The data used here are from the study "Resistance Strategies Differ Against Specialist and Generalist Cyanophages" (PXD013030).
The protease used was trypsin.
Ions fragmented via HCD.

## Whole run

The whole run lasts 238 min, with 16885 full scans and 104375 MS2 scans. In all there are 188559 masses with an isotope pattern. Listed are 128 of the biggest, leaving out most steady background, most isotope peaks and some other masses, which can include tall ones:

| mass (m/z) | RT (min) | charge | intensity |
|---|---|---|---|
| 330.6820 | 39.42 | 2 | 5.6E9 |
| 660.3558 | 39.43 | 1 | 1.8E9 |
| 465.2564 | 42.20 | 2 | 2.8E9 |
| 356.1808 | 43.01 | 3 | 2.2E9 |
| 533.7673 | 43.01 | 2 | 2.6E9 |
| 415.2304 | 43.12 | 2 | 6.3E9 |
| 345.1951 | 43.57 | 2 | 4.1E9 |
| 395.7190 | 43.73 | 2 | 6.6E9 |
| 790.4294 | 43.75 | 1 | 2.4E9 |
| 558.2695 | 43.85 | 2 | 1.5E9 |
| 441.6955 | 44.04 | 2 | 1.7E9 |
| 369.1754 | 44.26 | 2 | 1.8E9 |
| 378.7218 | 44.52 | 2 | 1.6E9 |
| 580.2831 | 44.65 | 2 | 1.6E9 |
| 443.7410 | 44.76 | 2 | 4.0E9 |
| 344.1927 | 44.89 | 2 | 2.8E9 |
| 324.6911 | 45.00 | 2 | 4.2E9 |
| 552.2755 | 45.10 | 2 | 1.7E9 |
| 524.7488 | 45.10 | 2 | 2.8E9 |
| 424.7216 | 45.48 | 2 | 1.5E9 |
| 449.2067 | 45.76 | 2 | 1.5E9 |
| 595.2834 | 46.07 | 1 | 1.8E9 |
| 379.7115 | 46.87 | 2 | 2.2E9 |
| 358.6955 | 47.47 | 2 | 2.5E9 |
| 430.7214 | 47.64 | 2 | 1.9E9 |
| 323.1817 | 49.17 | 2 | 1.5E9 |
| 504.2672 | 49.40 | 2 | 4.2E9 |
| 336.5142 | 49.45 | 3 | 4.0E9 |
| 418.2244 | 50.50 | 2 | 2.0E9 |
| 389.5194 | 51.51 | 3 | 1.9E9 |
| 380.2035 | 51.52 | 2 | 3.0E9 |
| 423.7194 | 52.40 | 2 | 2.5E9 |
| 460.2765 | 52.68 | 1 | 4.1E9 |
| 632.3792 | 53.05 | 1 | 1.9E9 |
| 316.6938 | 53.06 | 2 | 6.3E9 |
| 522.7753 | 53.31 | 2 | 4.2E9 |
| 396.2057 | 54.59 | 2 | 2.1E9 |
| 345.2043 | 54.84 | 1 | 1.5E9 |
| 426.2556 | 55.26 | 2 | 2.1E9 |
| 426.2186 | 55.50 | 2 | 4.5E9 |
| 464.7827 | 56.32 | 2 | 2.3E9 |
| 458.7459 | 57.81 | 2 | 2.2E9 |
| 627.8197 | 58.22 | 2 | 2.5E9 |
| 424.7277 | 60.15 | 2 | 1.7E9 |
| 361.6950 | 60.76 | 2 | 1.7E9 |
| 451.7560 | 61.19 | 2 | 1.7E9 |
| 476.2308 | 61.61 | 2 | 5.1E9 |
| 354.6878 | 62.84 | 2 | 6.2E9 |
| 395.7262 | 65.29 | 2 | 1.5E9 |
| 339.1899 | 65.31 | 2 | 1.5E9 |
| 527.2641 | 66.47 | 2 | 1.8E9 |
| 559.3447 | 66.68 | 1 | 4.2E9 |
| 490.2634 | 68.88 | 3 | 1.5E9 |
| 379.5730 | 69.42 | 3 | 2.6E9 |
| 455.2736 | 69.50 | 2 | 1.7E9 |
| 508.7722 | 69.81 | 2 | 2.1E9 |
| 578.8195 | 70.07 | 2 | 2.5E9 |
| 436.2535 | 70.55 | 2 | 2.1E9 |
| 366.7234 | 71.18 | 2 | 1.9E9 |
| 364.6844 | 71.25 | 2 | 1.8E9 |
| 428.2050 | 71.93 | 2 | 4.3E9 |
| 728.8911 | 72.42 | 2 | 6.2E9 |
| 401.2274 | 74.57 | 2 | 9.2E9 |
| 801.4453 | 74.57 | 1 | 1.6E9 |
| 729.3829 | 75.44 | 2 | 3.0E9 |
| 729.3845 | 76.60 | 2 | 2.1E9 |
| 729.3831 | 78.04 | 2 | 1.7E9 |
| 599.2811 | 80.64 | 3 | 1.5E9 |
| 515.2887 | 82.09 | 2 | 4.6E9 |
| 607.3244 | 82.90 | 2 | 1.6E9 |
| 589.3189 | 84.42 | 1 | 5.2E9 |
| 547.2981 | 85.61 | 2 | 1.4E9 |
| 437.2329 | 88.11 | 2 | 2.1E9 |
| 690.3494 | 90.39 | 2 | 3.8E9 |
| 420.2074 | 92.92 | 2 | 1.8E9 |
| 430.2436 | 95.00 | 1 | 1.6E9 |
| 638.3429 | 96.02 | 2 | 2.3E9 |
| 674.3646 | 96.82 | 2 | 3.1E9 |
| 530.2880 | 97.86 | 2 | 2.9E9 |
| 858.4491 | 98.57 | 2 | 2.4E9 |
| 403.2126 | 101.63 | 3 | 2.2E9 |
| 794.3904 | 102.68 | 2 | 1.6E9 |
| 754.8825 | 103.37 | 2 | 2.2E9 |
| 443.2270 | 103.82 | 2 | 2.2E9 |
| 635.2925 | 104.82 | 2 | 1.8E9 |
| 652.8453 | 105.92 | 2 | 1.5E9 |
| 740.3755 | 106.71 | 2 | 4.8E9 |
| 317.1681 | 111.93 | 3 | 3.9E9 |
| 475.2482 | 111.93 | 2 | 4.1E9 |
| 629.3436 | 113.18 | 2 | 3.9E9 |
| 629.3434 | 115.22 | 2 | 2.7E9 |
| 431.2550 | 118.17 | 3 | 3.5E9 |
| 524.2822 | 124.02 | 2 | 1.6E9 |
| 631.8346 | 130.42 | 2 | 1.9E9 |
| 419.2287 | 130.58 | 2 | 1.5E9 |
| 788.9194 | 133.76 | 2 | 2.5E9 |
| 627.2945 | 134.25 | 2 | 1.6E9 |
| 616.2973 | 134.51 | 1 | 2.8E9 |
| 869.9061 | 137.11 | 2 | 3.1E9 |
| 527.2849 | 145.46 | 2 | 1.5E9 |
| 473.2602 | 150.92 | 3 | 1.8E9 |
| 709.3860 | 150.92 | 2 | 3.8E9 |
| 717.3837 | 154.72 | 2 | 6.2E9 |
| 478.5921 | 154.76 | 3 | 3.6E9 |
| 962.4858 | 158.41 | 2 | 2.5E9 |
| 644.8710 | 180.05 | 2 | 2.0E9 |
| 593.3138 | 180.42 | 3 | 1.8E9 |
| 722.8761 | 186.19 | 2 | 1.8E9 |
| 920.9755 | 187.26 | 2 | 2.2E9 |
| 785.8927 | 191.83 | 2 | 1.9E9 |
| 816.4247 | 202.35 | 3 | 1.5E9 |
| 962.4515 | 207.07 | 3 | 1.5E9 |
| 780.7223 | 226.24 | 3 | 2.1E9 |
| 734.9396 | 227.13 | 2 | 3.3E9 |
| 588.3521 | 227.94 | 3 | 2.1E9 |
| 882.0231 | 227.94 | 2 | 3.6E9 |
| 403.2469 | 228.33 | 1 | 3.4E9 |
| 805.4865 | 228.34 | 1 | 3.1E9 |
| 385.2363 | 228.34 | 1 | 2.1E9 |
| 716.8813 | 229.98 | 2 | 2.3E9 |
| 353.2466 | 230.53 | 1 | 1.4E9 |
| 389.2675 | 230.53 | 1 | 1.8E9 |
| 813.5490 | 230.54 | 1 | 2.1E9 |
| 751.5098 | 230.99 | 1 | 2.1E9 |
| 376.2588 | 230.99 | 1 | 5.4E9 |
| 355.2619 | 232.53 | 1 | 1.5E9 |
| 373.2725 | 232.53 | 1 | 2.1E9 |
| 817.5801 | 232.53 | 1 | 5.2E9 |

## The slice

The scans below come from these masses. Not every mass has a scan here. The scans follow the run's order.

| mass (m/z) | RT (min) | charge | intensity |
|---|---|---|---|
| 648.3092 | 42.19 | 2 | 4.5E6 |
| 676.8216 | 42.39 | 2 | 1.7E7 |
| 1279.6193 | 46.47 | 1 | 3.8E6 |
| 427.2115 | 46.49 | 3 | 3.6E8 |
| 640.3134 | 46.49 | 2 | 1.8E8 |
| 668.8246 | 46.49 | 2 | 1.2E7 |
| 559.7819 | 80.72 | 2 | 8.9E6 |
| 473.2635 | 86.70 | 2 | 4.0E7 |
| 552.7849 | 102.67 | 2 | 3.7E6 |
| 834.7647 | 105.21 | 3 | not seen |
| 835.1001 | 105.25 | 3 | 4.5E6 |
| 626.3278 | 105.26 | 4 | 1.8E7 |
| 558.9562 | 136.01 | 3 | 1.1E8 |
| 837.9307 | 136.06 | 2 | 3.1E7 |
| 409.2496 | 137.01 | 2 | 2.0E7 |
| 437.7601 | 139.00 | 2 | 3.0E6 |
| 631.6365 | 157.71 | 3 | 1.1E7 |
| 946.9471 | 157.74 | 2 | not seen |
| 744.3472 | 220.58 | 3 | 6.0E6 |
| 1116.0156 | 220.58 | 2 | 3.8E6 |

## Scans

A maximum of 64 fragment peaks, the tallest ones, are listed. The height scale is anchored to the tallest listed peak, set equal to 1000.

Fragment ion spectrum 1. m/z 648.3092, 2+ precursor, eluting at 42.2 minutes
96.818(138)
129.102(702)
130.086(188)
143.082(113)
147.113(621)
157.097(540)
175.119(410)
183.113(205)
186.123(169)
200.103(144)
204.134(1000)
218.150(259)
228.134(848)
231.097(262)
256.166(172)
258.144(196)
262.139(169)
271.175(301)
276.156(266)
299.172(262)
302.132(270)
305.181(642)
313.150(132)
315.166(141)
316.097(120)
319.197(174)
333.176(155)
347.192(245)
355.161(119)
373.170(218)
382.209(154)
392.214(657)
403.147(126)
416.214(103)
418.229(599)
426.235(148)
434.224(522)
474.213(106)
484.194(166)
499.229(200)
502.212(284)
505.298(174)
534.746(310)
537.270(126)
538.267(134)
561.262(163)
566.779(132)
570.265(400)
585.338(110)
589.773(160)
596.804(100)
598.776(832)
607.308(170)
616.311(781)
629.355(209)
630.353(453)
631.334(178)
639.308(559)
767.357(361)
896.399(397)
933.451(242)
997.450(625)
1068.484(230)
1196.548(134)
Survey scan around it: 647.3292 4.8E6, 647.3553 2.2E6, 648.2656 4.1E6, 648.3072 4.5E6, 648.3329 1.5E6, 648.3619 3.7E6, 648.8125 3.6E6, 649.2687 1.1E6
Possible peptides:
1. VGAATETEM(ox)KDK (prob. 0.99)
Identified fragments: 228.134 [b3], 598.776 [y11^2+], 616.311 [p-64^2+], 129.102 [a2], 997.450 [y8], 147.113 [y1], 639.308 [p-18^2+], 157.097 [b2], 570.265 [y10^2+], 896.399 [y7], 767.357 [y6], 534.746 [y9^2+], 271.175 [a4], 302.132 [internal ATE], 231.097 [internal TE], 299.172 [b4], 933.451 [y8-64], 1068.484 [y9], 373.170 [internal AATE], 499.229 [y8^2+], 130.086 [y1-17], 262.139 [y2], 561.262 [y10-18^2+], 589.773 [y11-18^2+], 382.209 [b5-18], 200.103 [internal GAA], 538.267 [y10-64^2+], 1196.548 [y11], 566.779 [y11-64^2+], 537.270 [y4], 143.082 [internal AA]

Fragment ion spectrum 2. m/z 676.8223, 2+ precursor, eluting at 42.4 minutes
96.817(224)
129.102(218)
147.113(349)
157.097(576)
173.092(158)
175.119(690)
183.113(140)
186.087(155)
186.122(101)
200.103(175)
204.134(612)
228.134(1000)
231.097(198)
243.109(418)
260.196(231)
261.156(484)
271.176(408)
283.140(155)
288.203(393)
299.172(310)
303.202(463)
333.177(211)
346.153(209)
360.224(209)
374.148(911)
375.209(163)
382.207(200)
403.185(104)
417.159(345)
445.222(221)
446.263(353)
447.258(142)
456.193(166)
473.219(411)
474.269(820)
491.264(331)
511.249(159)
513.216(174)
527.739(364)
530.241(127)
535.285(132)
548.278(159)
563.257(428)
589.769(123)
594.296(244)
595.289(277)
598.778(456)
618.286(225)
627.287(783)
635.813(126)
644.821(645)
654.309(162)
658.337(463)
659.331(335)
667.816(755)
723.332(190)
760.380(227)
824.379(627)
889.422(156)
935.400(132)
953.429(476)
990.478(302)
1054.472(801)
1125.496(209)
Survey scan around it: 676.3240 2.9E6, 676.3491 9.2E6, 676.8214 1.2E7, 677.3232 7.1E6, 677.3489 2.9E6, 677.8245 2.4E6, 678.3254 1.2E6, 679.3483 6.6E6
Possible peptides:
1. VGAATETEM(ox)K(cam)DK (prob. 0.40)
2. VGAATETEM(ox)KD(cam)K (prob. 0.20)
3. VGAATETEM(ox)KDK(cam) (prob. 0.15)
The fragments leave the site open.
Identified fragments under the best match: 228.134 [b3], 1054.472 [y8], 627.287 [y11^2+], 667.816 [p-18^2+], 644.821 [p-64^2+], 824.379 [y6], 157.097 [b2], 953.429 [y7], 598.778 [y10^2+], 563.257 [y9^2+], 271.176 [a4], 527.739 [y8^2+], 147.113 [y1], 659.331 [y5-64], 299.172 [b4], 990.478 [y8-64], 595.289 [y11-64^2+], 594.296 [y4], 760.380 [y6-64], 618.286 [y11-18^2+], 129.102 [a2], 1125.496 [y9], 382.207 [b5-18], 231.097 [internal TE], 723.332 [y5], 200.103 [internal GAA], 511.249 [b6-18], 173.092 [internal AT], 889.422 [y7-64], 447.258 [y3], 935.400 [y7-18], 589.769 [y10-18^2+], 403.185 [internal ATET]

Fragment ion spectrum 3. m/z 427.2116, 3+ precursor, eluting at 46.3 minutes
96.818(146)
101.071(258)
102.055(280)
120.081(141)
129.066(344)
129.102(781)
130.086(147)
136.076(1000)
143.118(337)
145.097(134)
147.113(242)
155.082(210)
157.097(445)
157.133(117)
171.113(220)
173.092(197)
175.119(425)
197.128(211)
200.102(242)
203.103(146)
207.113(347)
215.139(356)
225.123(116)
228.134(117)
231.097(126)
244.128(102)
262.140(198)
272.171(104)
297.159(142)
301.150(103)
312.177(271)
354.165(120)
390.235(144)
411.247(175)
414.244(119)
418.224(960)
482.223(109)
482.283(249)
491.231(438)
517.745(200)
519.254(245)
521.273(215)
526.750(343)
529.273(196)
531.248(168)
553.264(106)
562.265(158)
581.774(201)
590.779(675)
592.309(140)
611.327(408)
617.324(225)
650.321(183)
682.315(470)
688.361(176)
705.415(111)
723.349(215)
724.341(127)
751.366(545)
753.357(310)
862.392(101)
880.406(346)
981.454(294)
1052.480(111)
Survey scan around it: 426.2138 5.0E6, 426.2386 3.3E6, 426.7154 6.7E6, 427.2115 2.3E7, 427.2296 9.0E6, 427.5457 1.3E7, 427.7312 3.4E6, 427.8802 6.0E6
Relative to scan 1, the neutral mass is about 15.99 Da lighter. The peaks in common include scan 1's b2, b3, y1 and y2. Moved by the same mass, divided by the ion's charge: that scan's y4 to 521.273, y6 to 751.366, y7 to 880.406, y8 to 981.454, y8^2+ to 491.231.
Possible peptides:
1. VGAATETEMKDK (prob. 0.99)
Identified fragments: 129.102 [a2], 590.779 [y11^2+], 751.366 [y6], 157.097 [b2], 491.231 [y8^2+], 880.406 [y7], 526.750 [y9^2+], 981.454 [y8], 102.055 [imm(E)], 147.113 [y1], 200.102 [internal GAA], 521.273 [y4], 581.774 [y11-18^2+], 517.745 [y9-18^2+], 262.140 [y2], 650.321 [y5], 562.265 [y10^2+], 130.086 [y1-17], 390.235 [y3], 228.134 [b3], 482.223 [y8-18^2+], 553.264 [y10-18^2+], 301.150 [internal GAAT], 244.128 [y2-18], 862.392 [y7-18]

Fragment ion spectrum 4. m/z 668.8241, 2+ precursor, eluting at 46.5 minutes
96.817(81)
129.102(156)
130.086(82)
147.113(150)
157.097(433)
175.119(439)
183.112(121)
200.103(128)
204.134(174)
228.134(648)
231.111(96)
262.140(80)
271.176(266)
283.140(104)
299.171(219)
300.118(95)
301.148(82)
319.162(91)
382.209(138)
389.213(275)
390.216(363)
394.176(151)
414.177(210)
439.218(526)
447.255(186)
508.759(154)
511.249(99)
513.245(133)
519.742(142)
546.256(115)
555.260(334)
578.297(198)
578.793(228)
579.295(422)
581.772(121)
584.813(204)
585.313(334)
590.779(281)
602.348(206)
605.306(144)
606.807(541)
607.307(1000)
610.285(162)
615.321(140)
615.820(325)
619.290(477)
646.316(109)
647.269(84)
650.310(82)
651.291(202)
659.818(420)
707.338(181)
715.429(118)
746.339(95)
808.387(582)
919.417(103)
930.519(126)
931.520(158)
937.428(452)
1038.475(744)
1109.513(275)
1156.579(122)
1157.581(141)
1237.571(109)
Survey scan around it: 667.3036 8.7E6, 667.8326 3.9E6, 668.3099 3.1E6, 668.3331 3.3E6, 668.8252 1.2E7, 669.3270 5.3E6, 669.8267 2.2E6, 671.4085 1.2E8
Possible peptides:
1. VGAATETEMKD(cam)K (prob. 0.50)
2. VGAATETEMK(cam)DK (prob. 0.25)
The fragments leave the site open.
Identified fragments under the best match: 1038.475 [y8], 228.134 [b3], 808.387 [y6], 619.290 [y11^2+], 937.428 [y7], 157.097 [b2], 659.818 [p-18^2+], 555.260 [y9^2+], 590.779 [y10^2+], 1109.513 [y9], 271.176 [a4], 299.171 [b4], 578.297 [y4], 447.255 [y3], 707.338 [y5], 610.285 [y11-18^2+], 129.102 [a2], 147.113 [y1], 519.742 [y8^2+], 382.209 [b5-18], 200.103 [internal GAA], 581.772 [y10-18^2+], 546.256 [y9-18^2+], 1237.571 [y11], 919.417 [y7-18], 511.249 [b6-18], 319.162 [y2], 130.086 [y1-17], 301.148 [y2-18]

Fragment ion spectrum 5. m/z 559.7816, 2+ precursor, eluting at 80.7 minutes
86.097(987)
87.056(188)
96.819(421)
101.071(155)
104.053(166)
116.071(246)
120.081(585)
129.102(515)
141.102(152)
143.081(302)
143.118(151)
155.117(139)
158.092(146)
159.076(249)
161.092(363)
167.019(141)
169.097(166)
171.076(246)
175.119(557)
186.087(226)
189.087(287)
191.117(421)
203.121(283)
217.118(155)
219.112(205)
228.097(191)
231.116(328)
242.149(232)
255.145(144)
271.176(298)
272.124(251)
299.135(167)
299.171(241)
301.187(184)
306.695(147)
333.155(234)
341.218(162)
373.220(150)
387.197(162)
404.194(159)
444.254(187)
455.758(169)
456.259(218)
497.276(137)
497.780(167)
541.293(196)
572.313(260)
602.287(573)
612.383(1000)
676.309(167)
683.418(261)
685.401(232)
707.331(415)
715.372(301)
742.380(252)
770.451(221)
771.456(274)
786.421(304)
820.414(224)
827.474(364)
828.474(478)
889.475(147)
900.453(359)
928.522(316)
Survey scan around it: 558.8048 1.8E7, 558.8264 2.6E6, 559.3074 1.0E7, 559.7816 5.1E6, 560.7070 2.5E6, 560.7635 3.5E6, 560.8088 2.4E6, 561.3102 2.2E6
Possible peptides:
1. AFNAINTPDR (prob. 0.99)
Identified fragments: 86.097 [imm(L/I)], 120.081 [imm(F)], 602.287 [y5], 175.119 [y1], 191.117 [a2], 900.453 [y8], 786.421 [y7], 715.372 [y6], 299.171 [internal NAI], 333.155 [b3], 219.112 [b2], 87.056 [imm(N)], 387.197 [y3], 404.194 [b4], 158.092 [y1-17]

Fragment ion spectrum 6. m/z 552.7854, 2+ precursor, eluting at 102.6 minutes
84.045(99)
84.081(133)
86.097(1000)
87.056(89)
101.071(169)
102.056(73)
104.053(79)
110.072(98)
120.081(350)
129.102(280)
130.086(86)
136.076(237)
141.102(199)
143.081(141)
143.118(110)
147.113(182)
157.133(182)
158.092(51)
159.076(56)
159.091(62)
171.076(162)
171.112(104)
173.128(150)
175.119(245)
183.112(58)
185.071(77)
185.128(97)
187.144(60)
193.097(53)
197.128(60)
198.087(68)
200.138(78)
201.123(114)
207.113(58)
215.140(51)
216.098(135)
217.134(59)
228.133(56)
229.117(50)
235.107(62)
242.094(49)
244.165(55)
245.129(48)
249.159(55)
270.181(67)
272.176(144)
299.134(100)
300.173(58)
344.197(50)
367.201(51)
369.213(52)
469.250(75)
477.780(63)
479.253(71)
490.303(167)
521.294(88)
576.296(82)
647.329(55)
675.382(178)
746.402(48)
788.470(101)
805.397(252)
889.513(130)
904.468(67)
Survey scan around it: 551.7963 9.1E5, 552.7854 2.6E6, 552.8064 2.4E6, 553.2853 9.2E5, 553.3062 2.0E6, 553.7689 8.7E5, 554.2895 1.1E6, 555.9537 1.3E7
Possible peptides:
1. LWGTAAVAC(cam)R (prob. 0.90)
Identified fragments: 86.097 [imm(L/I)], 805.397 [y8], 175.119 [y1], 272.176 [a2], 576.296 [y5], 159.091 [imm(W)], 300.173 [b2], 647.329 [y6], 158.092 [y1-17]

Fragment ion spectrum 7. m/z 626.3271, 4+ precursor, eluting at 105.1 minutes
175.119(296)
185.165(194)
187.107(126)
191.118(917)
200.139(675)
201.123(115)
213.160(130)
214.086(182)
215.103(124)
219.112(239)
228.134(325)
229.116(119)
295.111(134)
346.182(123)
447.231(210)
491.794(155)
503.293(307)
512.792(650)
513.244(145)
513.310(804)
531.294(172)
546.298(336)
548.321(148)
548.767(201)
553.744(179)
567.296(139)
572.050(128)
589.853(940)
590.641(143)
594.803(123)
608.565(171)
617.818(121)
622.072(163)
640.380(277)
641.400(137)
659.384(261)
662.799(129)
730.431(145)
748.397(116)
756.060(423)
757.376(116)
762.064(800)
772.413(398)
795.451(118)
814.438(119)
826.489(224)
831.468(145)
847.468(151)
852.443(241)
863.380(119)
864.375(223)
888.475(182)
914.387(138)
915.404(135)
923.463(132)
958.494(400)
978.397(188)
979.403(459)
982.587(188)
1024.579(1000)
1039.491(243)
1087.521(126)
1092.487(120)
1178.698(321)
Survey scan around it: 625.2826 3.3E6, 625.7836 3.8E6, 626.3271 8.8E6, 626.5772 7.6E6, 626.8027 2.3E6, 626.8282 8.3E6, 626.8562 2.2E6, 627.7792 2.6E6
Possible peptides:
1. AFGSADHIDATHTPVGVGQKPQLR (prob. 0.90)
Identified fragments: 589.853 [y11^2+], 191.118 [a2], 513.310 [y4], 762.064 [y22^3+], 1178.698 [y11], 175.119 [y1], 640.380 [y12^2+], 219.112 [b2], 826.489 [y7], 982.587 [y9], 608.565 [y23^4+], 622.072 [p-17^4+], 491.794 [y9^2+], 662.799 [b13^2+]

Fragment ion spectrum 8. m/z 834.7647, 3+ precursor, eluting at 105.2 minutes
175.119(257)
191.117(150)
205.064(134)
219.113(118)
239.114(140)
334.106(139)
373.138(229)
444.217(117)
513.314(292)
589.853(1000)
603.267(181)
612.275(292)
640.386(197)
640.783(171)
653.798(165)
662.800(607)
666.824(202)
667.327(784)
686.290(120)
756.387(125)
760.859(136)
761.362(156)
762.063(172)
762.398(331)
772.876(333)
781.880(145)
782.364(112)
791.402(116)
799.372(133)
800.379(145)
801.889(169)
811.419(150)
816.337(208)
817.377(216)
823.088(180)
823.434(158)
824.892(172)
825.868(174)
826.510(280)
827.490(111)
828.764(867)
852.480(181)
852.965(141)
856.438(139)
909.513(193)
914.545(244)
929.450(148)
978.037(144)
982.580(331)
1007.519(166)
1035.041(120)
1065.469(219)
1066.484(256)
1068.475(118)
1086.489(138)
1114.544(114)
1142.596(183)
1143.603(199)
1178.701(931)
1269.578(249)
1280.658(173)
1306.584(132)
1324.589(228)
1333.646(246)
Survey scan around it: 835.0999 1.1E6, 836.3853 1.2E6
The same neutral mass as scan 7, in a different charge state and at about the same time. The peaks in common include that scan's b2, b13^2+, y1, y4, y9, y11, y11^2+ and y22^3+.
Possible peptides:
1. AFGSADHIDATHTPVGVGQKPQLR (prob. 0.90)
Identified fragments: 589.853 [y11^2+], 1178.701 [y11], 828.764 [p-18^3+], 662.800 [b13^2+], 982.580 [y9], 762.398 [y22^3+ 13C], 612.275 [b12^2+], 513.314 [y4], 175.119 [y1], 1324.589 [b13], 1142.596 [y22^2+], 603.267 [b12-18^2+], 762.063 [y22^3+], 653.798 [b13-18^2+], 761.362 [b15^2+ 13C], 191.117 [a2], 239.114 [internal TH], 1086.489 [b11], 760.859 [b15^2+], 799.372 [b8], 1306.584 [b13-18], 1035.041 [y19^2+], 686.290 [b7], 1068.475 [b11-18], 219.113 [b2]

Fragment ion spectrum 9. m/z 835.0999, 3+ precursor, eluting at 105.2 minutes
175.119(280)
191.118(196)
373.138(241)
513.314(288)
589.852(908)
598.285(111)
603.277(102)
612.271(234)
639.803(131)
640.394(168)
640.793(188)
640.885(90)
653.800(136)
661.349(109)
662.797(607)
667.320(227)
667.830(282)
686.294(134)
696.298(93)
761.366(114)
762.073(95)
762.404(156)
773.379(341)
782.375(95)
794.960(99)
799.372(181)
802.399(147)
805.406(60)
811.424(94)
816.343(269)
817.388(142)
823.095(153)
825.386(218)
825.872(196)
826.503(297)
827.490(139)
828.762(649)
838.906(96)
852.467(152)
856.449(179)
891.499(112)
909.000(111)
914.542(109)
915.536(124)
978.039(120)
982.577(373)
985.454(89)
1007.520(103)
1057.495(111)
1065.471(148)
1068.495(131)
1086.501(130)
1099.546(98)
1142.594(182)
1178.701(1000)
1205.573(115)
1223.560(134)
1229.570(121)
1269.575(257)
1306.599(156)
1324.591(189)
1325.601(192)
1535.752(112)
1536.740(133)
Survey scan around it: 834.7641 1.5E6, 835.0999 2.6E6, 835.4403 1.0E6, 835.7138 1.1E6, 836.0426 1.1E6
Possible peptides:
1. AFGSADHIDATHTPVGVGQKPQLR selected as M+1 (prob. 0.99)
Identified fragments: 1178.701 [y11], 589.852 [y11^2+], 828.762 [p-18^3+], 662.797 [b13^2+], 982.577 [y9], 826.503 [y7], 513.314 [y4], 175.119 [y1], 612.271 [b12^2+], 191.118 [a2], 1325.601 [b13 13C], 1324.591 [b13], 1142.594 [y22^2+], 799.372 [b8], 1306.599 [b13-18], 852.467 [y16^2+], 653.800 [b13-18^2+], 686.294 [b7], 1223.560 [b12], 1068.495 [b11-18], 1086.501 [b11], 909.000 [y17^2+], 603.277 [b12-18^2+], 794.960 [y15^2+], 1099.546 [b22-17^2+], 838.906 [b17^2+], 985.454 [b10]

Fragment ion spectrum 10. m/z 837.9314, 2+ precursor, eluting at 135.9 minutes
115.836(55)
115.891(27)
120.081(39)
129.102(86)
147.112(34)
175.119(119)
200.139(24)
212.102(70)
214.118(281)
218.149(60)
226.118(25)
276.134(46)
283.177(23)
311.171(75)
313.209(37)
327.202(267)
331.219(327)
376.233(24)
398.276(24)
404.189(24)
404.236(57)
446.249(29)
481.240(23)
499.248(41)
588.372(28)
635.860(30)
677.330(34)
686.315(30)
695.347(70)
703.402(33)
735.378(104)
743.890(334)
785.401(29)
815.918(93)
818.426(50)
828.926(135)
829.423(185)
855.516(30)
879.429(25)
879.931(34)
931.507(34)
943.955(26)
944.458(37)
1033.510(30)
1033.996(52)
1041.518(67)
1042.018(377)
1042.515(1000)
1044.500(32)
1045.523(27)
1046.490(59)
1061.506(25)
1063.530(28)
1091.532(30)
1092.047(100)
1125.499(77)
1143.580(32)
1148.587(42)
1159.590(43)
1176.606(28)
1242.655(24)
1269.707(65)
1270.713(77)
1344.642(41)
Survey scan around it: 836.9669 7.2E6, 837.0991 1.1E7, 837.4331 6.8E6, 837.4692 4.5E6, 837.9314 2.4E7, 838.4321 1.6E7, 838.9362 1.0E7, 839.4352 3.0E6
Possible peptides:
1. STPNVINFVGAEDRR (prob. 0.90)
Identified fragments: 743.890 [y13^2+], 331.219 [y2], 327.202 [internal NVI], 829.423 [p-17^2+], 828.926 [p-18^2+], 175.119 [y1], 735.378 [y13-17^2+], 311.171 [internal PNV], 1046.490 [y9-17], 1159.590 [y10-17], 499.248 [b5], 1344.642 [b13], 120.081 [imm(F)], 313.209 [y2-18], 686.315 [y6-17], 446.249 [y3], 1176.606 [y10], 1063.530 [y9], 1045.523 [y9-18], 481.240 [b5-18]

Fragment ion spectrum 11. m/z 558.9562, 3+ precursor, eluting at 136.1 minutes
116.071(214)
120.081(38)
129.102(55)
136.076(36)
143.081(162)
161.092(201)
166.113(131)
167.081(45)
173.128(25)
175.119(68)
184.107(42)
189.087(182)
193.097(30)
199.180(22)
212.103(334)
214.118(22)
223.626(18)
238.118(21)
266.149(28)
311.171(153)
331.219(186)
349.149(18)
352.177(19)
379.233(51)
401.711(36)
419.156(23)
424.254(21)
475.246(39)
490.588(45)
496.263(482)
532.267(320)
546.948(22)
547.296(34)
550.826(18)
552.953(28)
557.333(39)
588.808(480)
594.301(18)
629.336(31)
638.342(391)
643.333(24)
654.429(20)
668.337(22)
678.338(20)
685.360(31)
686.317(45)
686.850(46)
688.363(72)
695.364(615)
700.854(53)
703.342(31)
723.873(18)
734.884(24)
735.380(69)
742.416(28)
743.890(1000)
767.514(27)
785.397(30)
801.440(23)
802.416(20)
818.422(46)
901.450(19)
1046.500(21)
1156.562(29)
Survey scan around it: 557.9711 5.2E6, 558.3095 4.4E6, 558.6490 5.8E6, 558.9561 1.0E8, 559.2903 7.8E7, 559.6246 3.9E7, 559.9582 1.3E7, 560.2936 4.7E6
Same neutral mass as scan 10, in a different charge state and at about the same time. The peaks in common include that scan's y1, y2 and y13^2+.
Possible peptides:
1. STPNVINFVGAEDRR (prob. 0.99)
Identified fragments: 743.890 [y13^2+], 695.364 [y12^2+], 496.263 [y13^3+], 588.808 [y10^2+], 638.342 [y11^2+], 212.103 [internal PN], 532.267 [y9^2+], 161.092 [a2], 331.219 [y2], 189.087 [b2], 311.171 [internal PNV], 166.113 [y2^2+], 735.380 [y13-17^2+], 175.119 [y1], 686.850 [y12-17^2+], 686.317 [y6-17], 184.107 [internal PN-28], 475.246 [y8^2+], 120.081 [imm(F)], 401.711 [y7^2+], 703.342 [y6], 629.336 [y11-18^2+], 552.953 [p-18^3+], 734.884 [y13-18^2+], 214.118 [internal NV], 1046.500 [y9-17], 424.254 [internal PNVI], 802.416 [y7], 352.177 [y6^2+], 223.626 [y3^2+]

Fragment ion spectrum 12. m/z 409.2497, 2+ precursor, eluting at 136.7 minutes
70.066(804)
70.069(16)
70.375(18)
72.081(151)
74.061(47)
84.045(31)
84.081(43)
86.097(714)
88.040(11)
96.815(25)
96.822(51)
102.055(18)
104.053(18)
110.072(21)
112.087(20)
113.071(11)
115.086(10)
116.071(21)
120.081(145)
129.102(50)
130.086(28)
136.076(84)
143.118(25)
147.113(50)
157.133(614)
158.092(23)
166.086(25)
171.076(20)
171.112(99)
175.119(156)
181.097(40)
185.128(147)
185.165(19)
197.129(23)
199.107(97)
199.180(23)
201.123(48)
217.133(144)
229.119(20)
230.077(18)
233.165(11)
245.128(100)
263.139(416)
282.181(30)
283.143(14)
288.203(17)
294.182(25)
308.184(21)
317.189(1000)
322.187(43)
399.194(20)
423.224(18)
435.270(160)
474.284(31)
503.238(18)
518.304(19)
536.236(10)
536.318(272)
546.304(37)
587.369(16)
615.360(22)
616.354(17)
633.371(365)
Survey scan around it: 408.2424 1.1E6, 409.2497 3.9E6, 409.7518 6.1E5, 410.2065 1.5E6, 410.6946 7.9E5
Possible peptides:
1. ALPTLFR (prob. 0.95)
Identified fragments: 317.189 [y5^2+], 70.066 [imm(P)], 86.097 [imm(L/I)], 157.133 [a2], 633.371 [y5], 536.318 [y4], 435.270 [y3], 175.119 [y1], 185.128 [b2], 120.081 [imm(F)], 171.112 [internal PT-28], 199.107 [internal PT], 74.061 [imm(T)], 322.187 [y2], 181.097 [internal PT-18], 282.181 [b3], 158.092 [y1-17], 615.360 [y5-18], 308.184 [y5-18^2+], 112.087 [imm(R-17)], 518.304 [y4-18]

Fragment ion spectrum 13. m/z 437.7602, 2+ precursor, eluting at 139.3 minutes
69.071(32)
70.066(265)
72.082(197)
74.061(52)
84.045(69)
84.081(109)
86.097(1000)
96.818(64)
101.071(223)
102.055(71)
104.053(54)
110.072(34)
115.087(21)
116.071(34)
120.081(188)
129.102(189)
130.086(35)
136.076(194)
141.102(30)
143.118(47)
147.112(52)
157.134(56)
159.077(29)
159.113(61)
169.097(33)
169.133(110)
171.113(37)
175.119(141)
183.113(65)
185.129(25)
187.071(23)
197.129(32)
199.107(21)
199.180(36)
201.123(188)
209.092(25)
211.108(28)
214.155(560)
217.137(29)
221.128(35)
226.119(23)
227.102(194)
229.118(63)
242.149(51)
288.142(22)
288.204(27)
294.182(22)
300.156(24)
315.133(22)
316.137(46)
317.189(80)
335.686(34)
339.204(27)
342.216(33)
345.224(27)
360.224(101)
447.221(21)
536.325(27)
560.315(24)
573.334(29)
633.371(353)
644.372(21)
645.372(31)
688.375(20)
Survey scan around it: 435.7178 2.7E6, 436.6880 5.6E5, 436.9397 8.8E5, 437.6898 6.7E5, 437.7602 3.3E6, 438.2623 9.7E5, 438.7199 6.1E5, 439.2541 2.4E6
Possible peptides: unidentified

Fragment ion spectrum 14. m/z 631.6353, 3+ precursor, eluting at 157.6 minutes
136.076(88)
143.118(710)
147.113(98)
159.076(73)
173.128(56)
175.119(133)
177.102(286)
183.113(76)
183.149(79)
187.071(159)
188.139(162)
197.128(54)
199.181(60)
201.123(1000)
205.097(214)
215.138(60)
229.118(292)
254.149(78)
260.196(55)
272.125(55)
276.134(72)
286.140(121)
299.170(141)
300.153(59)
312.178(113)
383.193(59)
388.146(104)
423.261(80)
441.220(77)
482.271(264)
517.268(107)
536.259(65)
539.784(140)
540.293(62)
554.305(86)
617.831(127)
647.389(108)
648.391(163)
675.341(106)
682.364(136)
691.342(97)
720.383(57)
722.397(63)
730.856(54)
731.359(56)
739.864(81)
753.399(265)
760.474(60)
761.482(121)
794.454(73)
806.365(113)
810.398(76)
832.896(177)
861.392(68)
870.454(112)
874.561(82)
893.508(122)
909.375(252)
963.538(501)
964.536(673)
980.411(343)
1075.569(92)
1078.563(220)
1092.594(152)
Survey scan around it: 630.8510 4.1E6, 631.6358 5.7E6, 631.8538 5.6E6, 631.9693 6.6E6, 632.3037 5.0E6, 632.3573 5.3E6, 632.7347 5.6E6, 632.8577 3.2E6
Possible peptides:
1. DLGEEDGVDPIAQLEHR (prob. 0.99)
Identified fragments: 201.123 [a2], 963.538 [y8], 229.118 [b2], 753.399 [y6], 482.271 [y8^2+], 1078.563 [y9], 832.896 [y15^2+], 539.784 [y9^2+], 682.364 [y5], 175.119 [y1], 617.831 [y11^2+], 286.140 [b3], 312.178 [y2], 675.341 [y12^2+], 554.305 [y4], 739.864 [y13^2+], 441.220 [y3], 300.153 [internal LGE], 731.359 [y13-18^2+ 13C], 272.125 [internal DGV], 730.856 [y13-18^2+]

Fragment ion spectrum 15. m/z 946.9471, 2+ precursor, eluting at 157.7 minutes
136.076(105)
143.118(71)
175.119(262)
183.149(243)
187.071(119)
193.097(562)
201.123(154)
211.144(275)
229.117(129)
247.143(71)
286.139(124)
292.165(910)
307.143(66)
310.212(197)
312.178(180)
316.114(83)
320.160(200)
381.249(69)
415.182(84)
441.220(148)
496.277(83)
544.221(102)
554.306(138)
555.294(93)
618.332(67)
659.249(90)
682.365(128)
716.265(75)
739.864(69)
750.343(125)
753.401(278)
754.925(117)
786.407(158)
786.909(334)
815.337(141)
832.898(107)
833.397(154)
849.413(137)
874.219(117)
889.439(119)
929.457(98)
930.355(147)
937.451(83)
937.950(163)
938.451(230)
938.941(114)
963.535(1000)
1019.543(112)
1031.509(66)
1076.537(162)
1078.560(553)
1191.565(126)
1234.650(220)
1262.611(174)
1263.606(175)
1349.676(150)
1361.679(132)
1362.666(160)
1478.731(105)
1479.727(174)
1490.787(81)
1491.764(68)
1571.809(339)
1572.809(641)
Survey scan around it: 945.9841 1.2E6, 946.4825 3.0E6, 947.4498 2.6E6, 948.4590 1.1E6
Same neutral mass as scan 14, at another charge and at about the same time. The peaks in common include that scan's y3, y4, y5, y6, y8, y9, y13^2+ and y15^2+.
Possible peptides:
1. DLGEEDGVDPIAQLEHR (prob. 0.90)
Identified fragments: 963.535 [y8], 1078.560 [y9], 753.401 [y6], 211.144 [internal PI], 175.119 [y1], 183.149 [internal PI-28], 938.451 [p-18^2+ 13C], 1234.650 [y11], 312.178 [y2], 1479.727 [y13 13C], 937.950 [p-18^2+], 201.123 [a2], 833.397 [y15^2+ 13C], 1349.676 [y12], 441.220 [y3], 815.337 [b8], 554.306 [y4], 229.117 [b2], 682.365 [y5], 286.139 [b3], 889.439 [y16^2+], 187.071 [internal GE], 832.898 [y15^2+], 1478.731 [y13], 544.221 [b5], 659.249 [b6], 415.182 [b4], 316.114 [internal GEE], 716.265 [b7], 739.864 [y13^2+]

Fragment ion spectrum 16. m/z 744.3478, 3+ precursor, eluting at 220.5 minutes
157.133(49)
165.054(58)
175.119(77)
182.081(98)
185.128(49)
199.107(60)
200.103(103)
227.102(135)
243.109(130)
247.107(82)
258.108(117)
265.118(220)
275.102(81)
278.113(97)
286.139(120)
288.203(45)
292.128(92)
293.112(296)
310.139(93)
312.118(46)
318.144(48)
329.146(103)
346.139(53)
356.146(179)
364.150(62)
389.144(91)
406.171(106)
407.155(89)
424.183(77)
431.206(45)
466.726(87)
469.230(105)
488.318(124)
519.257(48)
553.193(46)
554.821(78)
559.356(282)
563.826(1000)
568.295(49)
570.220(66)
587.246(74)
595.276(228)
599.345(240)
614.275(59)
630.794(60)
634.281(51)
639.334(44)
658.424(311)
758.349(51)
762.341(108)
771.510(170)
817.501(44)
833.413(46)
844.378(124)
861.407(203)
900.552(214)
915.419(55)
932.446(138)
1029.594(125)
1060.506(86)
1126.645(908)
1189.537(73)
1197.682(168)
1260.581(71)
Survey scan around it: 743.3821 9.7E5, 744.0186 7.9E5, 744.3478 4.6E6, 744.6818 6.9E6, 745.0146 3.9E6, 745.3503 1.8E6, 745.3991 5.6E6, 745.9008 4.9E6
Possible peptides:
1. LAGNYDQVAQEAVDAVYNQY (prob. 0.99)
Identified fragments: 293.112 [y2-17], 861.407 [b8], 932.446 [b9], 243.109 [internal AGN], 844.378 [b8-17], 286.139 [internal AVD], 762.341 [b7], 406.171 [y3-18], 329.146 [internal AQE], 182.081 [y1], 310.139 [y2], 292.128 [y2-18], 407.155 [y3-17], 1060.506 [b10], 424.183 [y3], 587.246 [y4], 1189.537 [b11], 1260.581 [b12], 570.220 [y4-17], 915.419 [b9-17], 634.281 [b6], 157.133 [a2], 185.128 [b2], 519.257 [b5], 833.413 [a8]

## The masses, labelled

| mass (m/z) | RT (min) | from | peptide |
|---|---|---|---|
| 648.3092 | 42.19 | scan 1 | VGAATETEM(ox)KDK |
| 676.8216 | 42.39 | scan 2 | VGAATETEM(ox)K(cam)DK (only a guess) |
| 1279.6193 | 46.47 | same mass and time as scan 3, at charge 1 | VGAATETEMKDK |
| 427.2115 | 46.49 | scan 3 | VGAATETEMKDK |
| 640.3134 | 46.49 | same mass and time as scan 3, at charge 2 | VGAATETEMKDK |
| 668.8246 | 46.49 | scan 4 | VGAATETEMKD(cam)K (only a guess) |
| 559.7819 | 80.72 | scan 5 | AFNAINTPDR |
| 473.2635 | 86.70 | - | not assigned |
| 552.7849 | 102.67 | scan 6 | LWGTAAVAC(cam)R |
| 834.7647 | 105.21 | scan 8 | AFGSADHIDATHTPVGVGQKPQLR |
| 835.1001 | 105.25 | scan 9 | AFGSADHIDATHTPVGVGQKPQLR selected as M+1 |
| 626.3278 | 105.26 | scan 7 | AFGSADHIDATHTPVGVGQKPQLR |
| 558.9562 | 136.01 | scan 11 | STPNVINFVGAEDRR |
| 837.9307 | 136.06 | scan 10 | STPNVINFVGAEDRR |
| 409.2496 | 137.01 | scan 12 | ALPTLFR |
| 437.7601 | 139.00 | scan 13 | not assigned |
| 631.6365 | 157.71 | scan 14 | DLGEEDGVDPIAQLEHR |
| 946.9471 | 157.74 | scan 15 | DLGEEDGVDPIAQLEHR |
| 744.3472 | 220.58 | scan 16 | LAGNYDQVAQEAVDAVYNQY |
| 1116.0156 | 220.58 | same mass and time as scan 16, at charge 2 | LAGNYDQVAQEAVDAVYNQY |